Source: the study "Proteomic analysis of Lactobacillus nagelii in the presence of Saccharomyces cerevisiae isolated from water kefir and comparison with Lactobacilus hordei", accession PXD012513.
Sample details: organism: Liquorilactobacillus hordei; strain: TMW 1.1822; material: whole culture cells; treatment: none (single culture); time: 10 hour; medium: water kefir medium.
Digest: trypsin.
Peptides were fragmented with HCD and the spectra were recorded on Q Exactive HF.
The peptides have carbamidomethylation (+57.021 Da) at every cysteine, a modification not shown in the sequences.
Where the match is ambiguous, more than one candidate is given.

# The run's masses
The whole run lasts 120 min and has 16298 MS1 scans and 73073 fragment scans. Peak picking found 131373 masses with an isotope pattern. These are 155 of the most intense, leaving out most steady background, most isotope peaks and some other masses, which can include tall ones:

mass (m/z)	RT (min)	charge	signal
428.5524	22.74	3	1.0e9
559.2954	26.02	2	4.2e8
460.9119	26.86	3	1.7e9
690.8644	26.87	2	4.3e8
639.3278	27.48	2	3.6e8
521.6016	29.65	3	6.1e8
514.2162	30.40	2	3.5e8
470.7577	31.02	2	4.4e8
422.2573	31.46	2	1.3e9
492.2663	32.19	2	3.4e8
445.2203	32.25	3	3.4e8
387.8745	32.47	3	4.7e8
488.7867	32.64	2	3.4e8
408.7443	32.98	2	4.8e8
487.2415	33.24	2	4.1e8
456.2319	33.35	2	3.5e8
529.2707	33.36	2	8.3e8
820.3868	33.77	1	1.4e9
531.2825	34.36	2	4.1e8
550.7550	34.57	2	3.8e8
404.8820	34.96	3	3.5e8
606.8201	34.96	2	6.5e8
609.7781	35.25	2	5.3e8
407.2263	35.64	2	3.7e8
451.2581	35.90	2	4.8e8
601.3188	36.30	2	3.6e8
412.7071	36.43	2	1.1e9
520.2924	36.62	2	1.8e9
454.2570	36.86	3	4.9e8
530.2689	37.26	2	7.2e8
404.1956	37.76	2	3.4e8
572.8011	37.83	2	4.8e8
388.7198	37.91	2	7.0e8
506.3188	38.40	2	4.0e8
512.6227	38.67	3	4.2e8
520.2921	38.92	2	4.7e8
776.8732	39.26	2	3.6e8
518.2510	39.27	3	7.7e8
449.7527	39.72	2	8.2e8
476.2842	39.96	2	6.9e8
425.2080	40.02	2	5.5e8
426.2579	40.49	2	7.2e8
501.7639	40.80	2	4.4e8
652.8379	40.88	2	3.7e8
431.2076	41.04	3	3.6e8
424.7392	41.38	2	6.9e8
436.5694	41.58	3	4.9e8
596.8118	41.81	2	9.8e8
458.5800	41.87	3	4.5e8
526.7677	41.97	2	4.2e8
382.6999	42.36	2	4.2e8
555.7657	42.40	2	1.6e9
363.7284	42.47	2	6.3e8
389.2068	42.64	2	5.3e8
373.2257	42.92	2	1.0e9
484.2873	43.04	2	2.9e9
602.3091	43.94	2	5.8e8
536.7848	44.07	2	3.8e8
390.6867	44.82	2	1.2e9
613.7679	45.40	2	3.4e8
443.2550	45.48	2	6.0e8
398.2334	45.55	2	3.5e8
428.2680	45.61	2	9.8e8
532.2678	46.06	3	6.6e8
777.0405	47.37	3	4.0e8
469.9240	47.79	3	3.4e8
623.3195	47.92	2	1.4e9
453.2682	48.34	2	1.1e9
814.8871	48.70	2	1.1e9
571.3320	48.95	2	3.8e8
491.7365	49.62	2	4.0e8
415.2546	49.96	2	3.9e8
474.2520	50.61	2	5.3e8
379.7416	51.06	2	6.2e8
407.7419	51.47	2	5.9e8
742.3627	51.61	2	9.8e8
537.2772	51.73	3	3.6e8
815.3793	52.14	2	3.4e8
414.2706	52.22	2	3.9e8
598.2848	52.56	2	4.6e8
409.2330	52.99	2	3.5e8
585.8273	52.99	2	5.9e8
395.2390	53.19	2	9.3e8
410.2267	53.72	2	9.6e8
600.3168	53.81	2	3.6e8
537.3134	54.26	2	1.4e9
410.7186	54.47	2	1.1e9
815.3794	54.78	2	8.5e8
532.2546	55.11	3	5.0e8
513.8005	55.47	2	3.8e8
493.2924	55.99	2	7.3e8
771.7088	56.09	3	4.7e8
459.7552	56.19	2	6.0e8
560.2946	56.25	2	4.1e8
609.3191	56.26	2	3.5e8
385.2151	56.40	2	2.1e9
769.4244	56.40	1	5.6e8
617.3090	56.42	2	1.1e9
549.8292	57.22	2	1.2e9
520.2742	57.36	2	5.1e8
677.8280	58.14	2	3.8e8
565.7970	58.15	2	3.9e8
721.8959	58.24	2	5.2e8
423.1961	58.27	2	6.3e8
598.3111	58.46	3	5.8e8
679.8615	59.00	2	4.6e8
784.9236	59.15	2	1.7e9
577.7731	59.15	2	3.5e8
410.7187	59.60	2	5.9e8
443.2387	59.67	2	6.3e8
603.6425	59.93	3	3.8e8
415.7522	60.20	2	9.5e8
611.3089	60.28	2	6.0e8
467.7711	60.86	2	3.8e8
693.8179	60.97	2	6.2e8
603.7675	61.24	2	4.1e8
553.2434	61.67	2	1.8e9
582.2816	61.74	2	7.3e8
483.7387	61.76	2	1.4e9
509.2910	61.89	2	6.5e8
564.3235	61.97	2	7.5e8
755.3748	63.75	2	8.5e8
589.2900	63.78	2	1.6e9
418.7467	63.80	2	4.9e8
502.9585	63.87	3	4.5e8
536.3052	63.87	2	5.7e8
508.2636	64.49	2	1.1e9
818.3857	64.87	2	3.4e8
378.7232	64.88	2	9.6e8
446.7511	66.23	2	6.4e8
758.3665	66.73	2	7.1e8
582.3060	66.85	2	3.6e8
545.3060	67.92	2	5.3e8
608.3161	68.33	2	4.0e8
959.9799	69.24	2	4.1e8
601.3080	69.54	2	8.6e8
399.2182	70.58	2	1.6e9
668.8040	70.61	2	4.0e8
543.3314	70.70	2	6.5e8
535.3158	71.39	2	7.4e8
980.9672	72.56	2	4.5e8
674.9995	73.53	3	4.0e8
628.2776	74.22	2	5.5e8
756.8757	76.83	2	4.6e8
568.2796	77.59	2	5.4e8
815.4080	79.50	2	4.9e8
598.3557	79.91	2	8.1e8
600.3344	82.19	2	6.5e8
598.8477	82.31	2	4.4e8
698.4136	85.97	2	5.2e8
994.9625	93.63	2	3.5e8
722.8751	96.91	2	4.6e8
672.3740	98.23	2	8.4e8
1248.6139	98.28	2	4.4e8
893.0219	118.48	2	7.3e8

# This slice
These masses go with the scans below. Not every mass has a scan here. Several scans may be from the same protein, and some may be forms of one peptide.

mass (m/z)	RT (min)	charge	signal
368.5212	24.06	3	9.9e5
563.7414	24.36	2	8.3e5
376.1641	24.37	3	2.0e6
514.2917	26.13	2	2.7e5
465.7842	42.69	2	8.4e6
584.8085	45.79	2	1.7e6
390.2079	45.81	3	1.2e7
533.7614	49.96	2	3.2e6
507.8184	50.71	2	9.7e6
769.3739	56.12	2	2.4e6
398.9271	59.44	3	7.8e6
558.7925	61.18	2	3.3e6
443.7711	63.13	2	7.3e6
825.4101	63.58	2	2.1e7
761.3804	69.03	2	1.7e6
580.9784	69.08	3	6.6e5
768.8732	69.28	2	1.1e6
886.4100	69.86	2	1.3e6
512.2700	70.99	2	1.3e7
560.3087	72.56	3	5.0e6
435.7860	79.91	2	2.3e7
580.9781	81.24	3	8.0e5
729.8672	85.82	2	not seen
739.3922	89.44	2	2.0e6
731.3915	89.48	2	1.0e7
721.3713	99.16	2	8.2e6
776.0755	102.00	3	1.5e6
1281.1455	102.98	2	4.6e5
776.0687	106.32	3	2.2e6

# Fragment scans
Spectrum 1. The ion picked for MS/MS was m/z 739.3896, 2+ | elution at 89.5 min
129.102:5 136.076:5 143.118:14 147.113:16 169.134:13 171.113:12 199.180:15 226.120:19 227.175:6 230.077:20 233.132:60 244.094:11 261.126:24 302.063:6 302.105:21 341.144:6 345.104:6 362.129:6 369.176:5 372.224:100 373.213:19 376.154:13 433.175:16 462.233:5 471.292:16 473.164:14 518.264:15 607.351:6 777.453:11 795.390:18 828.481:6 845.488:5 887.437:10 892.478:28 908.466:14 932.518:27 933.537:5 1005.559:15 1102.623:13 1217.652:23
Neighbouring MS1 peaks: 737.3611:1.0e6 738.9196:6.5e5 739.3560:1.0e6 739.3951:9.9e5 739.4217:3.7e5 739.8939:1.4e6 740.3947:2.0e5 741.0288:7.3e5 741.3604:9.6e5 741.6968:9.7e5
Best hit: M[+15.9949]IDGISFQVVPQK (0.99)
Peak identities: 129.102 [y1-H2O] | 143.118 [int(GI-CO)] | 147.113 [y1] | 171.113 [int(GI)] | 226.120 [int(PQ)] | 233.132 [a2] | 261.126 [b2] | 369.176 [b4-CH4SO] | 372.224 [y3] | 376.154 [b3] | 433.175 [b4] | 462.233 [int(SFQV)] | 471.292 [y4] | 845.488 [y7] | 932.518 [y8] | 1102.623 [y10] | 1217.652 [y11]

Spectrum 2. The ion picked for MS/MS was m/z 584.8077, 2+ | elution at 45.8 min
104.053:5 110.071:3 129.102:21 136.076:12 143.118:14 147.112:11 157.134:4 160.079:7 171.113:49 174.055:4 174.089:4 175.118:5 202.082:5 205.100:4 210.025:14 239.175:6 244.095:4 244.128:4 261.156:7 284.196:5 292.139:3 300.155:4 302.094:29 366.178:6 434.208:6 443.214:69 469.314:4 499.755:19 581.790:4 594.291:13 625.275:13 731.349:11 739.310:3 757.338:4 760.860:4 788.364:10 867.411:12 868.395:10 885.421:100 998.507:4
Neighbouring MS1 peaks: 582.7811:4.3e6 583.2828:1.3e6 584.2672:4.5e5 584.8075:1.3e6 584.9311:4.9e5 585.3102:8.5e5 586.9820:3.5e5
Best hit: VAIPGHGFENK (0.99)
Peak identities: 110.071 [immonium H] | 129.102 [y1-H2O] | 143.118 [a2] | 147.112 [y1] | 171.113 [b2] | 244.095 [int(EN)] | 244.128 [y2-NH3] | 261.156 [y2] | 284.196 [b3] | 292.139 [int(PGH)] | 366.178 [y6++] | 434.208 [y8-H2O++] | 443.214 [y8++] | 499.755 [y9++] | 594.291 [y5] | 625.275 [int(PGHGFE)] | 731.349 [y6] | 788.364 [y7] | 867.411 [y8-H2O] | 868.395 [y8-NH3] | 885.421 [y8] | 998.507 [y9]

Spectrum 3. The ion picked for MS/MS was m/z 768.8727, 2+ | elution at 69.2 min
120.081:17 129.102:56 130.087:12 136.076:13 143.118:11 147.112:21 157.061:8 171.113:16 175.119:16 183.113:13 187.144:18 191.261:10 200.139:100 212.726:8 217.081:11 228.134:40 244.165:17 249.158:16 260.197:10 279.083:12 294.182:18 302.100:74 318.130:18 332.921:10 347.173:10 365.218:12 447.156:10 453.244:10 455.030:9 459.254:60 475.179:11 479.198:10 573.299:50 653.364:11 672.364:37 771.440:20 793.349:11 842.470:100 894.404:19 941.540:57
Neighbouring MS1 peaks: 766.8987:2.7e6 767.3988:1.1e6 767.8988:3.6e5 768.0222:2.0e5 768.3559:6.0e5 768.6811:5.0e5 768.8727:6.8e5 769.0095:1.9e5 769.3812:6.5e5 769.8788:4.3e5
Best hit: TDTM[+15.9949]MVAVVNPNTK (0.80); TDTMM[+15.9949]VAVVNPNTK (0.20)
The fragments leave the site open.
Peak identities, taking the likeliest candidate: 129.102 [y1-H2O] | 130.087 [y1-NH3] | 143.118 [int(VA-CO)] | 147.112 [y1] | 171.113 [int(VA)] | 217.081 [b2] | 279.083 [int(M[+15.9949]M)] | 318.130 [b3] | 447.156 [b4-H2O] | 459.254 [y4] | 479.198 [int(TM[+15.9949]MV)] | 573.299 [y5] | 672.364 [y6] | 771.440 [y7] | 842.470 [y8] | 941.540 [y9]

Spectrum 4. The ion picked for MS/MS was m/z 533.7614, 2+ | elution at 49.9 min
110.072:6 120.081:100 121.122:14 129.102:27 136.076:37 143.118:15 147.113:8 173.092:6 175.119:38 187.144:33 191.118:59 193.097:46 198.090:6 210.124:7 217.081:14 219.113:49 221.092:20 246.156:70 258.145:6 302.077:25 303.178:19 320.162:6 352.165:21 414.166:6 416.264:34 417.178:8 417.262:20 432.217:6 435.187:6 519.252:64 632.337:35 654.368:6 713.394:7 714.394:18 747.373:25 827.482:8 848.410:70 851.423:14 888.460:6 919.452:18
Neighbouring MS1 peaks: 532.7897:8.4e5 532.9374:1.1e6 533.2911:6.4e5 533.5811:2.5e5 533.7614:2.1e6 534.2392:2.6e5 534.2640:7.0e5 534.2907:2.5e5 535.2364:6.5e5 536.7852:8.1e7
Best hit: FATDISADAR (0.99)
Peak identities: 120.081 [immonium F] | 173.092 [int(AT)] | 175.119 [y1] | 191.118 [a2] | 217.081 [int(TD)] | 219.113 [b2] | 246.156 [y2] | 320.162 [b3] | 417.178 [b4-H2O] | 432.217 [y4] | 435.187 [b4] | 519.252 [y5] | 632.337 [y6] | 747.373 [y7] | 848.410 [y8] | 919.452 [y9]

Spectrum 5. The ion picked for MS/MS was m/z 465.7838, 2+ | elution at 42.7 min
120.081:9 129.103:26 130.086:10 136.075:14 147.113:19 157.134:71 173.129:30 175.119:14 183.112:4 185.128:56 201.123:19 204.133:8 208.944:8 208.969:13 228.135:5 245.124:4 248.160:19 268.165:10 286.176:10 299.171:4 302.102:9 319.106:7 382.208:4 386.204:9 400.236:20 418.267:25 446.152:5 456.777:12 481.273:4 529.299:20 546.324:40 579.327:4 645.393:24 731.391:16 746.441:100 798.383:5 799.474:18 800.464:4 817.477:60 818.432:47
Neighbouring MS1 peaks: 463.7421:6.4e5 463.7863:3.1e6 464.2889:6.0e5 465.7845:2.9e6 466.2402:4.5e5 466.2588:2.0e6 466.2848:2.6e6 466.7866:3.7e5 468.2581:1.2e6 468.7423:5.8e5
Best hit: IATVQGITK (0.99)
Peak identities: 129.103 [y1-H2O] | 130.086 [y1-NH3] | 147.113 [y1] | 157.134 [a2] | 185.128 [b2] | 201.123 [y4-NH3++] | 228.135 [int(VQ)] | 248.160 [y2] | 268.165 [b3-H2O] | 286.176 [b3] | 299.171 [int(QGI)] | 386.204 [int(TVQG)] | 400.236 [y8-H2O++] | 418.267 [y4] | 456.777 [p-H2O++] | 529.299 [y5-NH3] | 546.324 [y5] | 645.393 [y6] | 746.441 [y7] | 799.474 [y8-H2O] | 817.477 [y8]

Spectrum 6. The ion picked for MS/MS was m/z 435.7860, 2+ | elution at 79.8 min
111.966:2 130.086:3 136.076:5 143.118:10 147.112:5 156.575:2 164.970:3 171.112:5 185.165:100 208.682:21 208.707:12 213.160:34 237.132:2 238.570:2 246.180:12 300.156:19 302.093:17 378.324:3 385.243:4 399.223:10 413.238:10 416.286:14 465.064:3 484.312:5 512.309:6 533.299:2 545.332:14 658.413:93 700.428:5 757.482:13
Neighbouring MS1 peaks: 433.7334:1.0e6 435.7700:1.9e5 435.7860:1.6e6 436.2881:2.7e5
Best hit: LVLEGLVK (0.99)
Peak identities: 130.086 [y1-NH3] | 143.118 [int(GL-CO)] | 147.112 [y1] | 171.112 [int(GL)] | 185.165 [a2] | 213.160 [b2] | 246.180 [y2] | 300.156 [int(LEG)] | 399.223 [int(VLEG)] | 413.238 [int(LEGL)] | 416.286 [y4] | 484.312 [a5] | 512.309 [b5] | 545.332 [y5] | 658.413 [y6] | 757.482 [y7]

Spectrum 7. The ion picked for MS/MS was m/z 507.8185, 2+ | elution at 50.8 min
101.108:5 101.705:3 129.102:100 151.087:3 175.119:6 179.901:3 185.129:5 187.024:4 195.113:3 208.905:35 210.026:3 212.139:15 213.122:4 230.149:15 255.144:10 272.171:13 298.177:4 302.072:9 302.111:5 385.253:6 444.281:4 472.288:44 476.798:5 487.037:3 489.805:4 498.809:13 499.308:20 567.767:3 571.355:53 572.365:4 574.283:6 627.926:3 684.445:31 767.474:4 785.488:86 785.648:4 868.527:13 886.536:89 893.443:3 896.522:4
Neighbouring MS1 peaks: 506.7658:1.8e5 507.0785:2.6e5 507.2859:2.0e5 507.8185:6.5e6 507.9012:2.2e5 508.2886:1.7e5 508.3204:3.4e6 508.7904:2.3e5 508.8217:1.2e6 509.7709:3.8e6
Best hit: KTTLVSIPR (0.99)
Peak identities: 101.108 [a1] | 175.119 [y1] | 212.139 [b2-H2O] | 213.122 [b2-NH3] | 230.149 [b2] | 255.144 [y2-NH3] | 272.171 [y2] | 298.177 [int(SIP)] | 385.253 [y3] | 444.281 [b4] | 472.288 [y4] | 498.809 [p-H2O++] | 499.308 [p-NH3++] | 571.355 [y5] | 684.445 [y6] | 767.474 [y7-H2O] | 785.488 [y7] | 868.527 [y8-H2O] | 886.536 [y8]

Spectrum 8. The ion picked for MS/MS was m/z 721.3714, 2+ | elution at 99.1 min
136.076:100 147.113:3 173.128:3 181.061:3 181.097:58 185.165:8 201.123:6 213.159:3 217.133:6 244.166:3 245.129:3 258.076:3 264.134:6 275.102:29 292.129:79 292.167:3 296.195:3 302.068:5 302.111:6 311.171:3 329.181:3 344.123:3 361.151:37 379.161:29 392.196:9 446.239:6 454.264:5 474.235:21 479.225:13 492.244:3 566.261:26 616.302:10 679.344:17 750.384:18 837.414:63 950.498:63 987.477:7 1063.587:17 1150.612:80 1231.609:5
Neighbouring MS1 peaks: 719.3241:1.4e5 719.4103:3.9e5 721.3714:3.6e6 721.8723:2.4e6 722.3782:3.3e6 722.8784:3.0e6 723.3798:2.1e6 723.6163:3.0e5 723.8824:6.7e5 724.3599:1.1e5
Best hit: YQSILSALSSNMK (0.99)
Peak identities: 136.076 [immonium Y] | 147.113 [y1] | 173.128 [int(SI-CO)] | 201.123 [int(SI)] | 264.134 [a2] | 275.102 [b2-NH3] | 292.129 [b2] | 311.171 [int(QSI-H2O)] | 329.181 [int(QSI)] | 361.151 [b3-H2O] | 379.161 [b3] | 392.196 [y3] | 474.235 [b4-H2O] | 479.225 [y4] | 492.244 [b4] | 566.261 [y5] | 679.344 [y6] | 750.384 [y7] | 837.414 [y8] | 950.498 [y9] | 1063.587 [y10] | 1150.612 [y11]

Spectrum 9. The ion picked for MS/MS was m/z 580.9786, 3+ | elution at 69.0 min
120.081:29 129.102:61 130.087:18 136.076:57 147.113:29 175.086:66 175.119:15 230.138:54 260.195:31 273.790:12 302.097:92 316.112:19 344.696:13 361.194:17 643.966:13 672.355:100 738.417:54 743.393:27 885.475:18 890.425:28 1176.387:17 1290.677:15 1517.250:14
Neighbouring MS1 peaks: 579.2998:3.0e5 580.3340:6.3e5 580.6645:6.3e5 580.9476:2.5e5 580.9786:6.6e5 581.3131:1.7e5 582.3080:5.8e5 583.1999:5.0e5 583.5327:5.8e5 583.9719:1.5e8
Best hit: KQPDLVGIM[+15.9949]APGIEEK (0.90)
Peak identities: 120.081 [b2-H2O++] | 129.102 [y1-H2O] | 130.087 [y1-NH3] | 147.113 [y1] | 361.194 [b7-NH3++] | 672.355 [y6] | 738.417 [b7] | 743.393 [y7] | 890.425 [y8]

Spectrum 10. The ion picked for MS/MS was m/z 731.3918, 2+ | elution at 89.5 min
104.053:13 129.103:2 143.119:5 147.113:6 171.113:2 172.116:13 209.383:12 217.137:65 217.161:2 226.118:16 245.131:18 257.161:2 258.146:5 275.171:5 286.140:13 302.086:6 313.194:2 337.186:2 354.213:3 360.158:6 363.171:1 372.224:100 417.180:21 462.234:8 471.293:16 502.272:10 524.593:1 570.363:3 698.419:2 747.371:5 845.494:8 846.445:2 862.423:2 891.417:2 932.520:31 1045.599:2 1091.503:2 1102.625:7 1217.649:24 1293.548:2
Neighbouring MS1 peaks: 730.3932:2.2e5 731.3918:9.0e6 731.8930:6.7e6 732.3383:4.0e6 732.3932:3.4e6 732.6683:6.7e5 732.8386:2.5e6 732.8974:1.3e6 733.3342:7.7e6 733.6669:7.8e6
Compared with scan 1, the neutral mass is about 16.00 Da lighter. Recurring here: that scan's y1, y3, y4, y7, y8, y10 and y11. Shifted by that mass: that scan's b2 to 245.131, b3 to 360.158, b4 to 417.180.
Best hit: MIDGISFQVVPQK (0.99)
Peak identities: 104.053 [immonium M] | 129.103 [y1-H2O] | 143.119 [int(GI-CO)] | 147.113 [y1] | 171.113 [int(GI)] | 217.137 [a2] | 226.118 [int(PQ)] | 245.131 [b2] | 257.161 [y2-H2O] | 258.146 [y2-NH3] | 275.171 [y2] | 286.140 [int(IDG)] | 354.213 [y3-H2O] | 360.158 [b3] | 372.224 [y3] | 417.180 [b4] | 462.234 [int(SFQV)] | 471.293 [y4] | 570.363 [y5] | 698.419 [y6] | 845.494 [y7] | 932.520 [y8] | 1045.599 [y9] | 1102.625 [y10] | 1217.649 [y11]

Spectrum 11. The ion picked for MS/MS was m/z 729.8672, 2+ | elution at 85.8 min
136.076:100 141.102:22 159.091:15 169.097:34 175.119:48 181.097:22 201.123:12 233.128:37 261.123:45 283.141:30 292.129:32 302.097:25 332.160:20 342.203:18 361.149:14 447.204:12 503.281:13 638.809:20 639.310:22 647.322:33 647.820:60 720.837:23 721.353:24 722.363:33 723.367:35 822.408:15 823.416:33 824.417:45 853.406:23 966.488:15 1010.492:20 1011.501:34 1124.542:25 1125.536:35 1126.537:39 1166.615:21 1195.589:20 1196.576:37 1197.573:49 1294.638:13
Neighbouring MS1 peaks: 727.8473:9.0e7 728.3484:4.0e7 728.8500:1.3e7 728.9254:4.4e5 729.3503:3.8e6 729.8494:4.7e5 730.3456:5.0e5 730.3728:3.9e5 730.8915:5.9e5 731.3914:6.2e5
Best hit: YQSILSALSSNM[+15.9949]K as its M+1 isotope (0.40); another sequence or form (0.60)
Peak identities: 136.076 [immonium Y] | 292.129 [b2] | 361.149 [b3-H2O] | 853.406 [y8] | 966.488 [y9] | 1166.615 [y11]

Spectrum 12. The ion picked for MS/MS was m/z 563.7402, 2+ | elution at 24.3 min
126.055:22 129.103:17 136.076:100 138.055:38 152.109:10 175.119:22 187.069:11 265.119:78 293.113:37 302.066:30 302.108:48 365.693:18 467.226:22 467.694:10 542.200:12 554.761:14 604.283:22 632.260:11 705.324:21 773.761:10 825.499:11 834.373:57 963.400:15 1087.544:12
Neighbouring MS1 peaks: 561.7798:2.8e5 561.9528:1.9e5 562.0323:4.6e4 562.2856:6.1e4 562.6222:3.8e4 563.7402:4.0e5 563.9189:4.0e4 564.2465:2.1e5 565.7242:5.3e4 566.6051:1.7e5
Best hit: YEETHYER (0.90)
Peak identities: 136.076 [immonium Y] | 175.119 [y1] | 265.119 [a2] | 293.113 [b2] | 467.226 [y3] | 604.283 [y4] | 705.324 [y5] | 834.373 [y6]

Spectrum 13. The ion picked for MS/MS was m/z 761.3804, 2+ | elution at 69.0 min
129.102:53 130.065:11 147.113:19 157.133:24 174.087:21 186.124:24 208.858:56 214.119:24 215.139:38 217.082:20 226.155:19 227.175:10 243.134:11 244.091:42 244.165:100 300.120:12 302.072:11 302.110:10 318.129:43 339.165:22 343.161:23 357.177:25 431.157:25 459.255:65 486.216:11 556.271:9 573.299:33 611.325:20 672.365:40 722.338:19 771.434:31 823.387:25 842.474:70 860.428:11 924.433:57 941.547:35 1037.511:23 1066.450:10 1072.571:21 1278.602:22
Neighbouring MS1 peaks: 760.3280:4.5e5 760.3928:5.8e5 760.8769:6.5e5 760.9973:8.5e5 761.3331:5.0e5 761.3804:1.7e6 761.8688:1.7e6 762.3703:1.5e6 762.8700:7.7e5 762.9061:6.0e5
Best hit: TDTMMVAVVNPNTK as its M+1 isotope (0.99)
Peak identities: 129.102 [y1-H2O] | 147.113 [y1] | 217.082 [b2] | 300.120 [b3-H2O] | 318.129 [b3] | 431.157 [b4-H2O] | 459.255 [y4] | 556.271 [y5-NH3] | 573.299 [y5] | 672.365 [y6] | 771.434 [y7] | 842.474 [y8] | 941.547 [y9] | 1072.571 [y10]

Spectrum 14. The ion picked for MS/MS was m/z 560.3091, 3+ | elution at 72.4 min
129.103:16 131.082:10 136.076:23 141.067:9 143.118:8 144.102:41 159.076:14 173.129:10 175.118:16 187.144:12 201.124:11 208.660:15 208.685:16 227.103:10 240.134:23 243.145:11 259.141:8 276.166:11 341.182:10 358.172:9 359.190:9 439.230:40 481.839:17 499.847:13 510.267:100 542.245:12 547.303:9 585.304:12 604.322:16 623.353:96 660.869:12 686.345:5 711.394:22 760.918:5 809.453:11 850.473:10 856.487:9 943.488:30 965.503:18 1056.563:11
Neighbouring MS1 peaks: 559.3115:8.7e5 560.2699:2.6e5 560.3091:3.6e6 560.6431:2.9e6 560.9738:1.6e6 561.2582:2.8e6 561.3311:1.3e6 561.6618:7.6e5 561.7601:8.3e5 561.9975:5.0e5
Best hit: GTVTINKDNILAYTR (0.99)
Peak identities: 131.082 [a2] | 136.076 [immonium Y] | 141.067 [b2-H2O] | 159.076 [b2] | 173.129 [int(TV-CO)] | 175.118 [y1] | 201.124 [int(TV)] | 240.134 [b3-H2O] | 243.145 [int(NK)] | 259.141 [y2-NH3] | 276.166 [y2] | 341.182 [b4-H2O] | 358.172 [int(NKD)] | 359.190 [b4] | 439.230 [y3] | 510.267 [y4] | 547.303 [y9++] | 604.322 [y10++] | 623.353 [y5] | 660.869 [y11++] | 711.394 [y12++] | 760.918 [y13++] | 850.473 [y7] | 943.488 [b9] | 965.503 [y8] | 1056.563 [b10]

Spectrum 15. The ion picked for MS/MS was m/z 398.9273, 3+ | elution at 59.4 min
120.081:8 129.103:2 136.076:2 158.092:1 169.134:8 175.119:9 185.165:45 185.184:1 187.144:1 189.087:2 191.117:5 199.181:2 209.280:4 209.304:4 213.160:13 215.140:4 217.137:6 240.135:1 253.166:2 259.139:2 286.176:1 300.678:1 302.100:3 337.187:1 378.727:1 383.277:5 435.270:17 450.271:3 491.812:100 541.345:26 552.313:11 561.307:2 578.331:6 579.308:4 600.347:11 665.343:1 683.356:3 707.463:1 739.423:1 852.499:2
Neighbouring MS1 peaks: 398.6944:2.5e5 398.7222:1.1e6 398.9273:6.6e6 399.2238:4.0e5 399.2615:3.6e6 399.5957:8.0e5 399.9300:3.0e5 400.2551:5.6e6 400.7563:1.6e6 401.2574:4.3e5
Best hit: LVILRPGAVTR (0.99)
Peak identities: 158.092 [y1-NH3] | 175.119 [y1] | 185.165 [a2] | 213.160 [b2] | 259.139 [y2-NH3] | 300.678 [y6++] | 378.727 [y7++] | 383.277 [int(ILR)] | 435.270 [y8++] | 491.812 [y9++] | 541.345 [y10++] | 600.347 [y6] | 739.423 [y7-NH3] | 852.499 [y8-NH3]

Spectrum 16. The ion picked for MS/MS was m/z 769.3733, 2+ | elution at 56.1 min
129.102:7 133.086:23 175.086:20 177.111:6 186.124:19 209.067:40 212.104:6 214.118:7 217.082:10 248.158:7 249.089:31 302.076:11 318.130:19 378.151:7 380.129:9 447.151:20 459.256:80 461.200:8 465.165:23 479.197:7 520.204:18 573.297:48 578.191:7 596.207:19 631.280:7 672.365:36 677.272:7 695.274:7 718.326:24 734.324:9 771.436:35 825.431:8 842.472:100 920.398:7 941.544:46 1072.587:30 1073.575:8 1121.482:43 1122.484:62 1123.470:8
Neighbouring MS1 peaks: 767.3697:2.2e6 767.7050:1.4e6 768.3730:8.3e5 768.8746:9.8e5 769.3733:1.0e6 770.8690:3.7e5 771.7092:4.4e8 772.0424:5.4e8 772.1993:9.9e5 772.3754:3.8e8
Best hit: TDTM[+15.9949]MVAVVNPNTK as its M+1 isotope (0.99)
Peak identities: 129.102 [y1-H2O] | 186.124 [int(VN-CO)] | 212.104 [int(NP)] | 214.118 [int(VN)] | 217.082 [b2] | 248.158 [y2] | 249.089 [int(TM[+15.9949])] | 318.130 [b3] | 378.151 [int(M[+15.9949]MV)] | 380.129 [int(TM[+15.9949]M)] | 447.151 [b4-H2O] | 459.256 [y4] | 465.165 [b4] | 479.197 [int(TM[+15.9949]MV)] | 573.297 [y5] | 578.191 [b5-H2O] | 596.207 [b5] | 672.365 [y6] | 677.272 [b6-H2O] | 695.274 [b6] | 771.436 [y7] | 842.472 [y8] | 941.544 [y9] | 1072.587 [y10]

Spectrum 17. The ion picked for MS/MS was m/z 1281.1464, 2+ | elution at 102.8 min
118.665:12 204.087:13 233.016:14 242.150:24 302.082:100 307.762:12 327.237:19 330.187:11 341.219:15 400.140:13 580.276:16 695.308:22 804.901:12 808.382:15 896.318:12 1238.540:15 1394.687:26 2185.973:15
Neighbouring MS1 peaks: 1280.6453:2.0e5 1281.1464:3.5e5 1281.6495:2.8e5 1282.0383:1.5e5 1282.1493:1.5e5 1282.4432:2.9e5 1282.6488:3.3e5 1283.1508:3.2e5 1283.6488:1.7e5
Best hit: IAGIVDDGPTQVGVESTIIDMSTNK as its M+1 isotope (0.60); another sequence or form (0.40)
Peak identities: 242.150 [b3] | 341.219 [int(AGIV)] | 580.276 [y5] | 695.308 [y6] | 808.382 [y7] | 1394.687 [y13]

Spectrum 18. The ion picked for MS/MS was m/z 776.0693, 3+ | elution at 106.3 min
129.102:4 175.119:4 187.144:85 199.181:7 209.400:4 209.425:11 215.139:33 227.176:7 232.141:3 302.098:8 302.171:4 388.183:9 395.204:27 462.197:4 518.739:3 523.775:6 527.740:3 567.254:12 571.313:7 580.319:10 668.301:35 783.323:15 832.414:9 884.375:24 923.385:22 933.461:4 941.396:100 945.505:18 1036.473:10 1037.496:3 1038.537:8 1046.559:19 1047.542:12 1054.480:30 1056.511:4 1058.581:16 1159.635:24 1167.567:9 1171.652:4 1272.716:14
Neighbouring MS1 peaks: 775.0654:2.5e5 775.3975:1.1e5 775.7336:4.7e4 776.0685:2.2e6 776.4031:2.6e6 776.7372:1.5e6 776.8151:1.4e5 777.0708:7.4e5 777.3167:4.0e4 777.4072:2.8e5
Best hit: TISN[+0.9840]GKPFSILLLGTDTGDYGR (0.90)
Peak identities: 175.119 [y1] | 187.144 [a2] | 199.181 [int(IL-CO)] | 215.139 [b2] | 227.176 [int(IL)] | 232.141 [y2] | 302.171 [b3] | 388.183 [int(SN[+0.9840]GK)] | 395.204 [y3] | 462.197 [y9-H2O++] | 518.739 [y10-H2O++] | 523.775 [b10++] | 527.740 [y10++] | 567.254 [y5] | 571.313 [b11-H2O++] | 580.319 [b11++] | 668.301 [y6] | 783.323 [y7] | 884.375 [y8] | 923.385 [y9-H2O] | 933.461 [b9] | 941.396 [y9] | 1036.473 [y10-H2O] | 1046.559 [b10] | 1047.542 [y20-H2O++] | 1054.480 [y10] | 1159.635 [b11] | 1167.567 [y11] | 1272.716 [b12]

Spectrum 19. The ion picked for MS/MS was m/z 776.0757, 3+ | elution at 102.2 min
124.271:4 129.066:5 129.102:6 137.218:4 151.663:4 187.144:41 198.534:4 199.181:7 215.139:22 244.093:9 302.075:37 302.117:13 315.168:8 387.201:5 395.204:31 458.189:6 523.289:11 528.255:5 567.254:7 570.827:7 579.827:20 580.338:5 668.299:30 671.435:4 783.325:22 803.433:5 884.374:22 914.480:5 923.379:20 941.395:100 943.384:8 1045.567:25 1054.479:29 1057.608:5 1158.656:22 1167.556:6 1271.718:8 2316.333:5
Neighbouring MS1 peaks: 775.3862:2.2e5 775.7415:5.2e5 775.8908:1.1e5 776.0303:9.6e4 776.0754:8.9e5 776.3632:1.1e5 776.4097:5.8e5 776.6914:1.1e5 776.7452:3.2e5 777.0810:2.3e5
Best hit: TISNGKPFSILLLGTDTGDYGR as its M+1 isotope (0.90)
Peak identities: 187.144 [a2] | 215.139 [b2] | 315.168 [int(ISN)] | 387.201 [int(SNGK)] | 395.204 [y3] | 523.289 [b10++] | 567.254 [y5] | 570.827 [b11-H2O++] | 579.827 [b11++] | 668.299 [y6] | 783.325 [y7] | 884.374 [y8] | 914.480 [b9-H2O] | 923.379 [y9-H2O] | 941.395 [y9] | 1045.567 [b10] | 1054.479 [y10] | 1158.656 [b11] | 1167.556 [y11]

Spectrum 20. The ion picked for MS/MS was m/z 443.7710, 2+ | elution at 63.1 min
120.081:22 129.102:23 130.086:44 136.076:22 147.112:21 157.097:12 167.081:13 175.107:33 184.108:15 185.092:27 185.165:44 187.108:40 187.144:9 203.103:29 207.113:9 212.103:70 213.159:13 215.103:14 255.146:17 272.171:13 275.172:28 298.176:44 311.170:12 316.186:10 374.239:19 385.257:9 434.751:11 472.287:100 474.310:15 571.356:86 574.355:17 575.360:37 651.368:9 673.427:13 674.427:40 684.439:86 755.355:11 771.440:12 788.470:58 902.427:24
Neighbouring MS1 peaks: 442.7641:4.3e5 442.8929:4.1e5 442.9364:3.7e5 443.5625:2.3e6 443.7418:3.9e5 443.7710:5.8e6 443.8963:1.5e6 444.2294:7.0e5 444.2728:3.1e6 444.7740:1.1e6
Against scan 7, this peptide measures about 128.09 Da lighter. Shared peaks include that scan's y2, y3, y4, y5 and y6. Moved by the same mass: scan 7's b4 to 316.186 (b3 here).
Best hit: TTLVSIPR (0.99)
Peak identities: 175.107 [a2] | 185.092 [b2-H2O] | 185.165 [int(LV-CO)] | 187.108 [int(VS)] | 203.103 [b2] | 213.159 [int(LV)] | 255.146 [y2-NH3] | 272.171 [y2] | 298.176 [b3-H2O] | 316.186 [b3] | 385.257 [y3] | 472.287 [y4] | 571.356 [y5] | 684.439 [y6]

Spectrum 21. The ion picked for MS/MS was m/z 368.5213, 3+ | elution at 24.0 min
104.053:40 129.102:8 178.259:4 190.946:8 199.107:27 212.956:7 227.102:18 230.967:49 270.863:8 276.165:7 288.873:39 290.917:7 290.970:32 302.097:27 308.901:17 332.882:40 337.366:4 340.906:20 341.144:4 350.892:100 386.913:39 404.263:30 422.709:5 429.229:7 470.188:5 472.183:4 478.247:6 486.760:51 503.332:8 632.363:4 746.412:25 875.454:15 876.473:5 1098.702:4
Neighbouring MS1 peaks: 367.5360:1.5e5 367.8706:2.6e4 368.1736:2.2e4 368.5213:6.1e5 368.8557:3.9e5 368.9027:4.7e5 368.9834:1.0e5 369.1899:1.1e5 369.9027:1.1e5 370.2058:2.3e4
Best hit: MPENEVTRK (0.99)
Peak identities: 104.053 [immonium M] | 129.102 [y1-H2O] | 341.144 [int(PEN)] | 404.263 [y3] | 429.229 [y7-H2O++] | 470.188 [int(PENE)] | 472.183 [b4] | 478.247 [y8-NH3++] | 486.760 [y8++] | 503.332 [y4] | 632.363 [y5] | 746.412 [y6] | 875.454 [y7]

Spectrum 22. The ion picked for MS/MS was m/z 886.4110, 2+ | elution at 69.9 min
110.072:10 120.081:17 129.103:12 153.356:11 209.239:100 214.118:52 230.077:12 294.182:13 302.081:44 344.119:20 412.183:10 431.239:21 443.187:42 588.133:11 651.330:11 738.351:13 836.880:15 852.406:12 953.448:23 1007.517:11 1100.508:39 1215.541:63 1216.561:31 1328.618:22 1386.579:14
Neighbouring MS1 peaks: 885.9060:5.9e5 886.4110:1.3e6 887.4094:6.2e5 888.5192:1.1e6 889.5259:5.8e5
Best hit: VNNDLDFTNSGYHFK as its M+1 isotope (0.99)
Peak identities: 110.072 [immonium H] | 120.081 [immonium F] | 129.103 [y1-H2O] | 214.118 [b2] | 230.077 [int(ND)] | 294.182 [y2] | 344.119 [int(NND)] | 431.239 [y3] | 443.187 [b4] | 651.330 [y5] | 738.351 [y6] | 852.406 [y7] | 953.448 [y8] | 1100.508 [y9] | 1215.541 [y10] | 1328.618 [y11]

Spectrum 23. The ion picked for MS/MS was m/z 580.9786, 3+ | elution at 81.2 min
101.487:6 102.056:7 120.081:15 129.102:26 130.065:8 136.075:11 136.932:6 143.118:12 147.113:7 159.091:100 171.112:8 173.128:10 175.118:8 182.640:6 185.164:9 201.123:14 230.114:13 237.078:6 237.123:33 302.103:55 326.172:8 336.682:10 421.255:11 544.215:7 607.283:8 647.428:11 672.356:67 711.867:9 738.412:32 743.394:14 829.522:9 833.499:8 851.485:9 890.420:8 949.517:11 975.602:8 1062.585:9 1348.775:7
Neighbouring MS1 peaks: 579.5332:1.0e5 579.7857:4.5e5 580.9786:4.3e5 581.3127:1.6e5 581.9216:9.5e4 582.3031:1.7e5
The same precursor as scan 9, but 12 min later. Recurring here: scan 9's b7, y1, y6, y7 and y8.
Best hit: KQPDLVGIM[+15.9949]APGIEEK (0.90)
Peak identities: 102.056 [immonium E] | 120.081 [b2-H2O++] | 129.102 [y1-H2O] | 147.113 [y1] | 326.172 [int(PDL)] | 336.682 [y6++] | 672.356 [y6] | 738.412 [b7] | 743.394 [y7] | 890.420 [y8]

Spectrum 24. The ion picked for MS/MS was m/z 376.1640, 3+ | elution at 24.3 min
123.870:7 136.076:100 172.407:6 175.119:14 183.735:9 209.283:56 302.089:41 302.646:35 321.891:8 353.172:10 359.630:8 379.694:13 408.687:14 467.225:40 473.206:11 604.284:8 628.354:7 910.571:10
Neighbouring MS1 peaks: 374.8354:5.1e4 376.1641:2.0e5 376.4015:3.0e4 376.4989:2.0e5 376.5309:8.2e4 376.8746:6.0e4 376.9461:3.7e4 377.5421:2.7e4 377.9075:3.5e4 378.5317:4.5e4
Same neutral mass as scan 12, in a different charge state and at about the same time. Recurring here: scan 12's y1, y3 and y4.
Best hit: YEETHYER (0.99)
Peak identities: 136.076 [immonium Y] | 175.119 [y1] | 302.646 [y4++] | 353.172 [y5++] | 408.687 [y6-H2O++] | 467.225 [y3] | 473.206 [y7-H2O++] | 604.284 [y4]

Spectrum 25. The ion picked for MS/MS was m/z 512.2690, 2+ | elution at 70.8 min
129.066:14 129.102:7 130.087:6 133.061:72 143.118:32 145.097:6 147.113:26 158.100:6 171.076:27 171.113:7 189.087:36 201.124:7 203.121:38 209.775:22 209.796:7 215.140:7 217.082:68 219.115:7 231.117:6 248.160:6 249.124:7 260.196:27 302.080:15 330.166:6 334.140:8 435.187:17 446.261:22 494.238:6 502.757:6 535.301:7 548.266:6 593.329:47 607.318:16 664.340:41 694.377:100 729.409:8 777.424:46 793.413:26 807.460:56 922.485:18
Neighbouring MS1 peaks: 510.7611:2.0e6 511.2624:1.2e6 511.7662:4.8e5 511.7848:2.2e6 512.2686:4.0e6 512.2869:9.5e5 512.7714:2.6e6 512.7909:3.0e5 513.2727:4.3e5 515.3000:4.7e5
Best hit: TDITFGEIK (0.99)
Peak identities: 129.102 [y1-H2O] | 130.087 [y1-NH3] | 147.113 [y1] | 189.087 [a2] | 215.140 [int(IT)] | 217.082 [b2] | 249.124 [int(TF)] | 260.196 [y2] | 330.166 [b3] | 334.140 [int(FGE)] | 435.187 [int(TFGE)] | 446.261 [y4] | 593.329 [y5] | 694.377 [y6] | 807.460 [y7] | 922.485 [y8]

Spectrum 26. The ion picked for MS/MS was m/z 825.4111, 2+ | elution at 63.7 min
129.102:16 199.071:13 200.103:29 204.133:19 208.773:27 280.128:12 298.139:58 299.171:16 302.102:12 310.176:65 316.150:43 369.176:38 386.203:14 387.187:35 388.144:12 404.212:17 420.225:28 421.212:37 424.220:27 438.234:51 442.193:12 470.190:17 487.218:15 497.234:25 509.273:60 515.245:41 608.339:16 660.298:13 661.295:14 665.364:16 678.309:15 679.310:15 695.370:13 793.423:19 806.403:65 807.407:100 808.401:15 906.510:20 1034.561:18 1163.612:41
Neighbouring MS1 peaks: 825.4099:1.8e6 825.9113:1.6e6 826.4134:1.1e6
Best hit: SADNVEQIQLQGYGK (0.99)
Peak identities: 129.102 [y1-H2O] | 204.133 [y2] | 299.171 [int(LQG)] | 388.144 [b4] | 424.220 [y4] | 470.190 [b5-NH3] | 487.218 [b5] | 509.273 [y9-NH3++] | 665.364 [y6] | 793.423 [y7] | 906.510 [y8] | 1034.561 [y9] | 1163.612 [y10]

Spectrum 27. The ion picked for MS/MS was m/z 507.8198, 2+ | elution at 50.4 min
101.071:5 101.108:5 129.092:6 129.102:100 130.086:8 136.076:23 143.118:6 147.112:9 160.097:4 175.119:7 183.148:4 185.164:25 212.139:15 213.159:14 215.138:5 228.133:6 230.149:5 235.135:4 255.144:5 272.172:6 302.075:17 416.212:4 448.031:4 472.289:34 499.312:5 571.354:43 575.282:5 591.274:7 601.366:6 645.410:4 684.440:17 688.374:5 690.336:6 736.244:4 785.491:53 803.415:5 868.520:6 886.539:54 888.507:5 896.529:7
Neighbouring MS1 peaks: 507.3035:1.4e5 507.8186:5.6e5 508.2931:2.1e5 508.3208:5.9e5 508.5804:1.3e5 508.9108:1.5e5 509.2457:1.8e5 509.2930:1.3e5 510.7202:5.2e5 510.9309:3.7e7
The same precursor as scan 7 and at about the same time. The peaks in common include scan 7's b2, y1, y2, y4, y5, y6, y7 and y8.
Best hit: KTTLVSIPR (0.99)
Peak identities: 101.108 [a1] | 175.119 [y1] | 185.164 [int(LV-CO)] | 212.139 [b2-H2O] | 213.159 [int(LV)] | 215.138 [int(TL)] | 228.133 [y4-NH3++] | 230.149 [b2] | 255.144 [y2-NH3] | 272.172 [y2] | 472.289 [y4] | 499.312 [p-NH3++] | 571.354 [y5] | 684.440 [y6] | 785.491 [y7] | 868.520 [y8-H2O] | 886.539 [y8]

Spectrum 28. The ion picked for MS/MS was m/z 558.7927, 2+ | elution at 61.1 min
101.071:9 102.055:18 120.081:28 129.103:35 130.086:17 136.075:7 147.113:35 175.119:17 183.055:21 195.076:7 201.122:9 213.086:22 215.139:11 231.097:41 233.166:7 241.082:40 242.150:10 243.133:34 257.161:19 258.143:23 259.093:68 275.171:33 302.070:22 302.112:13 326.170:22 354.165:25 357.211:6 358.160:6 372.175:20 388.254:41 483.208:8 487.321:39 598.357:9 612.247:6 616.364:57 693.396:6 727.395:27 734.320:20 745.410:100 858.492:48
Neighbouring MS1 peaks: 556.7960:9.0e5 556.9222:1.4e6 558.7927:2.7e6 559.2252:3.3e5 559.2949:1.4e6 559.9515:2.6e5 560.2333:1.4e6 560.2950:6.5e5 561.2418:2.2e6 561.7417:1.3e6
Best hit: EEIEEVLQK (0.99)
Peak identities: 101.071 [immonium Q] | 102.055 [a1] | 129.103 [y1-H2O] | 130.086 [y1-NH3] | 147.113 [y1] | 215.139 [int(EI-CO)] | 231.097 [a2] | 241.082 [b2-H2O] | 242.150 [int(LQ)] | 243.133 [int(EI)] | 257.161 [y2-H2O] | 258.143 [y2-NH3] | 259.093 [b2] | 275.171 [y2] | 354.165 [b3-H2O] | 358.160 [int(EEV)] | 372.175 [b3] | 388.254 [y3] | 483.208 [b4-H2O] | 487.321 [y4] | 598.357 [y5-H2O] | 612.247 [b5-H2O] | 616.364 [y5] | 727.395 [y6-H2O] | 745.410 [y6] | 858.492 [y7]

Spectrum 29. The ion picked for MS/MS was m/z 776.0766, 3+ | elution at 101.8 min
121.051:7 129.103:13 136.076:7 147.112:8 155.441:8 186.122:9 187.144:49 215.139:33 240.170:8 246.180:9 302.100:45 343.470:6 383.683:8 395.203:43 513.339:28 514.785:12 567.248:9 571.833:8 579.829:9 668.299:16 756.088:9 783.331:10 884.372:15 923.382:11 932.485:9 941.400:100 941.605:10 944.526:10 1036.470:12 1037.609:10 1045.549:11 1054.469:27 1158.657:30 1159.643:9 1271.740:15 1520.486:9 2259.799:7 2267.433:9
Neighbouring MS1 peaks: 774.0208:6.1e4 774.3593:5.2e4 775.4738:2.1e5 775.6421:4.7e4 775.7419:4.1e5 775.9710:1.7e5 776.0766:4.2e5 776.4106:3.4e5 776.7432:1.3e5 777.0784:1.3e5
Best hit: TISNGKPFSILLLGTDTGDYGR as its M+1 isotope (0.99)
Peak identities: 136.076 [immonium Y] | 186.122 [int(GK)] | 187.144 [a2] | 215.139 [b2] | 395.203 [y3] | 567.248 [y5] | 579.829 [b11++] | 668.299 [y6] | 783.331 [y7] | 884.372 [y8] | 923.382 [y9-H2O] | 932.485 [b9] | 941.400 [y9] | 1036.470 [y10-H2O] | 1045.549 [b10] | 1054.469 [y10] | 1158.657 [b11] | 1271.740 [b12]

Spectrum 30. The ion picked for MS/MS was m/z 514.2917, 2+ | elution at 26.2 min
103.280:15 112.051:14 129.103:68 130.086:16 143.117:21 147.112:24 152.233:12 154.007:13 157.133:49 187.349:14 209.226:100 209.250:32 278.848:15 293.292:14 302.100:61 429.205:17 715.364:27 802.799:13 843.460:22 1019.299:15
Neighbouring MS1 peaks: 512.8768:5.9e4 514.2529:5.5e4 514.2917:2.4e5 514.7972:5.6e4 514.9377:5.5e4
Best hit: not identified

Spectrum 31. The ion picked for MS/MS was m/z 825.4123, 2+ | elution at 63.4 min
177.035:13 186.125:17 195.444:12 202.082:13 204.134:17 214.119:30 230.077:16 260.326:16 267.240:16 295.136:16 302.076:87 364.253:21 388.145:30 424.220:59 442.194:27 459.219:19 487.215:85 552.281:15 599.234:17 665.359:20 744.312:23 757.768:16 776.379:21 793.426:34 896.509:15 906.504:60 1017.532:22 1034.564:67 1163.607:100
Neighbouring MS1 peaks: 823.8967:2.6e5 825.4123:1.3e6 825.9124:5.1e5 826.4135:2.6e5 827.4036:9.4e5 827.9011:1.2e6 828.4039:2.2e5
Same precursor as scan 26 and at about the same time. Shared peaks include that scan's b5, y2, y4, y6, y7, y8, y9 and y10.
Best hit: SADNVEQIQLQGYGK (0.99)
Peak identities: 186.125 [y2-H2O] | 202.082 [int(DN-CO)] | 204.134 [y2] | 214.119 [int(NV)] | 230.077 [int(DN)] | 388.145 [b4] | 424.220 [y4] | 459.219 [a5] | 487.215 [b5] | 552.281 [y5] | 599.234 [b6-NH3] | 665.359 [y6] | 744.312 [b7] | 793.426 [y7] | 906.504 [y8] | 1017.532 [y9-NH3] | 1034.564 [y9] | 1163.607 [y10]

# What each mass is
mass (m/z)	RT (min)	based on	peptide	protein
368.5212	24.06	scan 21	MPENEVTRK	Threonylcarbamoyl-AMP synthase (A0A3Q8C9S3)
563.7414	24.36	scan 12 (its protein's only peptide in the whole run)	YEETHYER	SAM-dependent methyltransferase (A0A3S6QQ27) (rests on one peptide)
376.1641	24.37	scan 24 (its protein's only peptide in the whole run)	YEETHYER	SAM-dependent methyltransferase (A0A3S6QQ27) (rests on one peptide)
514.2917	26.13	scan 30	unknown	-
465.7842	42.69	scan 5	IATVQGITK	Transcriptional regulator (A0A3S6QND8)
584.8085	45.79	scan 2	VAIPGHGFENK	Transcriptional regulator (A0A3S6QND8)
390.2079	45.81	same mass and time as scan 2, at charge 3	VAIPGHGFENK	Transcriptional regulator (A0A3S6QND8)
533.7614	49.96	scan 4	FATDISADAR	Threonylcarbamoyl-AMP synthase (A0A3Q8C9S3)
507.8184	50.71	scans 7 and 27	KTTLVSIPR	Transcriptional regulator (A0A3S6QND8)
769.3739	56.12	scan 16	TDTM[+15.9949]MVAVVNPNTK as its M+1 isotope	Transcriptional regulator (A0A3S6QND8)
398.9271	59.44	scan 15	LVILRPGAVTR	Threonylcarbamoyl-AMP synthase (A0A3Q8C9S3)
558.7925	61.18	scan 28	EEIEEVLQK	Threonylcarbamoyl-AMP synthase (A0A3Q8C9S3)
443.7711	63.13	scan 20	TTLVSIPR	Transcriptional regulator (A0A3S6QND8)
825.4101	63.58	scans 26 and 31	SADNVEQIQLQGYGK	Transcriptional regulator (A0A3S6QND8)
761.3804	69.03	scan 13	TDTMMVAVVNPNTK as its M+1 isotope	Transcriptional regulator (A0A3S6QND8)
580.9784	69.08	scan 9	KQPDLVGIM[+15.9949]APGIEEK	Threonylcarbamoyl-AMP synthase (A0A3Q8C9S3)
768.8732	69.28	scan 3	TDTM[+15.9949]MVAVVNPNTK (site uncertain)	Transcriptional regulator (A0A3S6QND8)
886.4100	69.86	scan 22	VNNDLDFTNSGYHFK as its M+1 isotope	Transcriptional regulator (A0A3S6QND8)
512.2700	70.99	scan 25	TDITFGEIK	Transcriptional regulator (A0A3S6QND8)
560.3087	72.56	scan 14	GTVTINKDNILAYTR	Transcriptional regulator (A0A3S6QND8)
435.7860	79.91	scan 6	LVLEGLVK	Transcriptional regulator (A0A3S6QND8)
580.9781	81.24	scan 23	KQPDLVGIM[+15.9949]APGIEEK	Threonylcarbamoyl-AMP synthase (A0A3Q8C9S3)
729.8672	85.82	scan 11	YQSILSALSSNM[+15.9949]K as its M+1 isotope (only a guess)	Transcriptional regulator (A0A3S6QND8), if the peptide is right
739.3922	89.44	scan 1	M[+15.9949]IDGISFQVVPQK	Transcriptional regulator (A0A3S6QND8)
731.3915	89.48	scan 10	MIDGISFQVVPQK	Transcriptional regulator (A0A3S6QND8)
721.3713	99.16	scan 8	YQSILSALSSNMK	Transcriptional regulator (A0A3S6QND8)
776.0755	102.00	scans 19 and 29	TISNGKPFSILLLGTDTGDYGR as its M+1 isotope	Transcriptional regulator (A0A3S6QND8)
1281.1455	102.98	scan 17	IAGIVDDGPTQVGVESTIIDMSTNK as its M+1 isotope (uncertain)	Threonylcarbamoyl-AMP synthase (A0A3Q8C9S3), if the peptide is right
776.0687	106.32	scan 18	TISN[+0.9840]GKPFSILLLGTDTGDYGR	Transcriptional regulator (A0A3S6QND8)

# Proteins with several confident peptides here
- Scans 1, 2, 3, 5, 6, 7, 8, 10, 13, 14, 16, 18, 19, 20, 22, 25, 26, 27, 29 and 31: 13 peptides of Transcriptional regulator (BSQ49_04370, A0A3S6QND8, Liquorilactobacillus hordei). These scans cover residues 67-88, 94-116, 120-130, 178-192, 194-208, 226-233, 235-265 and 273-300 of its 317 residues. Scan 11 may belong here too.
- Scans 4, 9, 15, 21, 23 and 28: 5 peptides of Threonylcarbamoyl-AMP synthase (BSQ49_07070, A0A3Q8C9S3, Liquorilactobacillus hordei). These scans cover residues 73-82, 119-127, 188-207 and 255-270 of its 337 residues. Scan 17 may belong here too.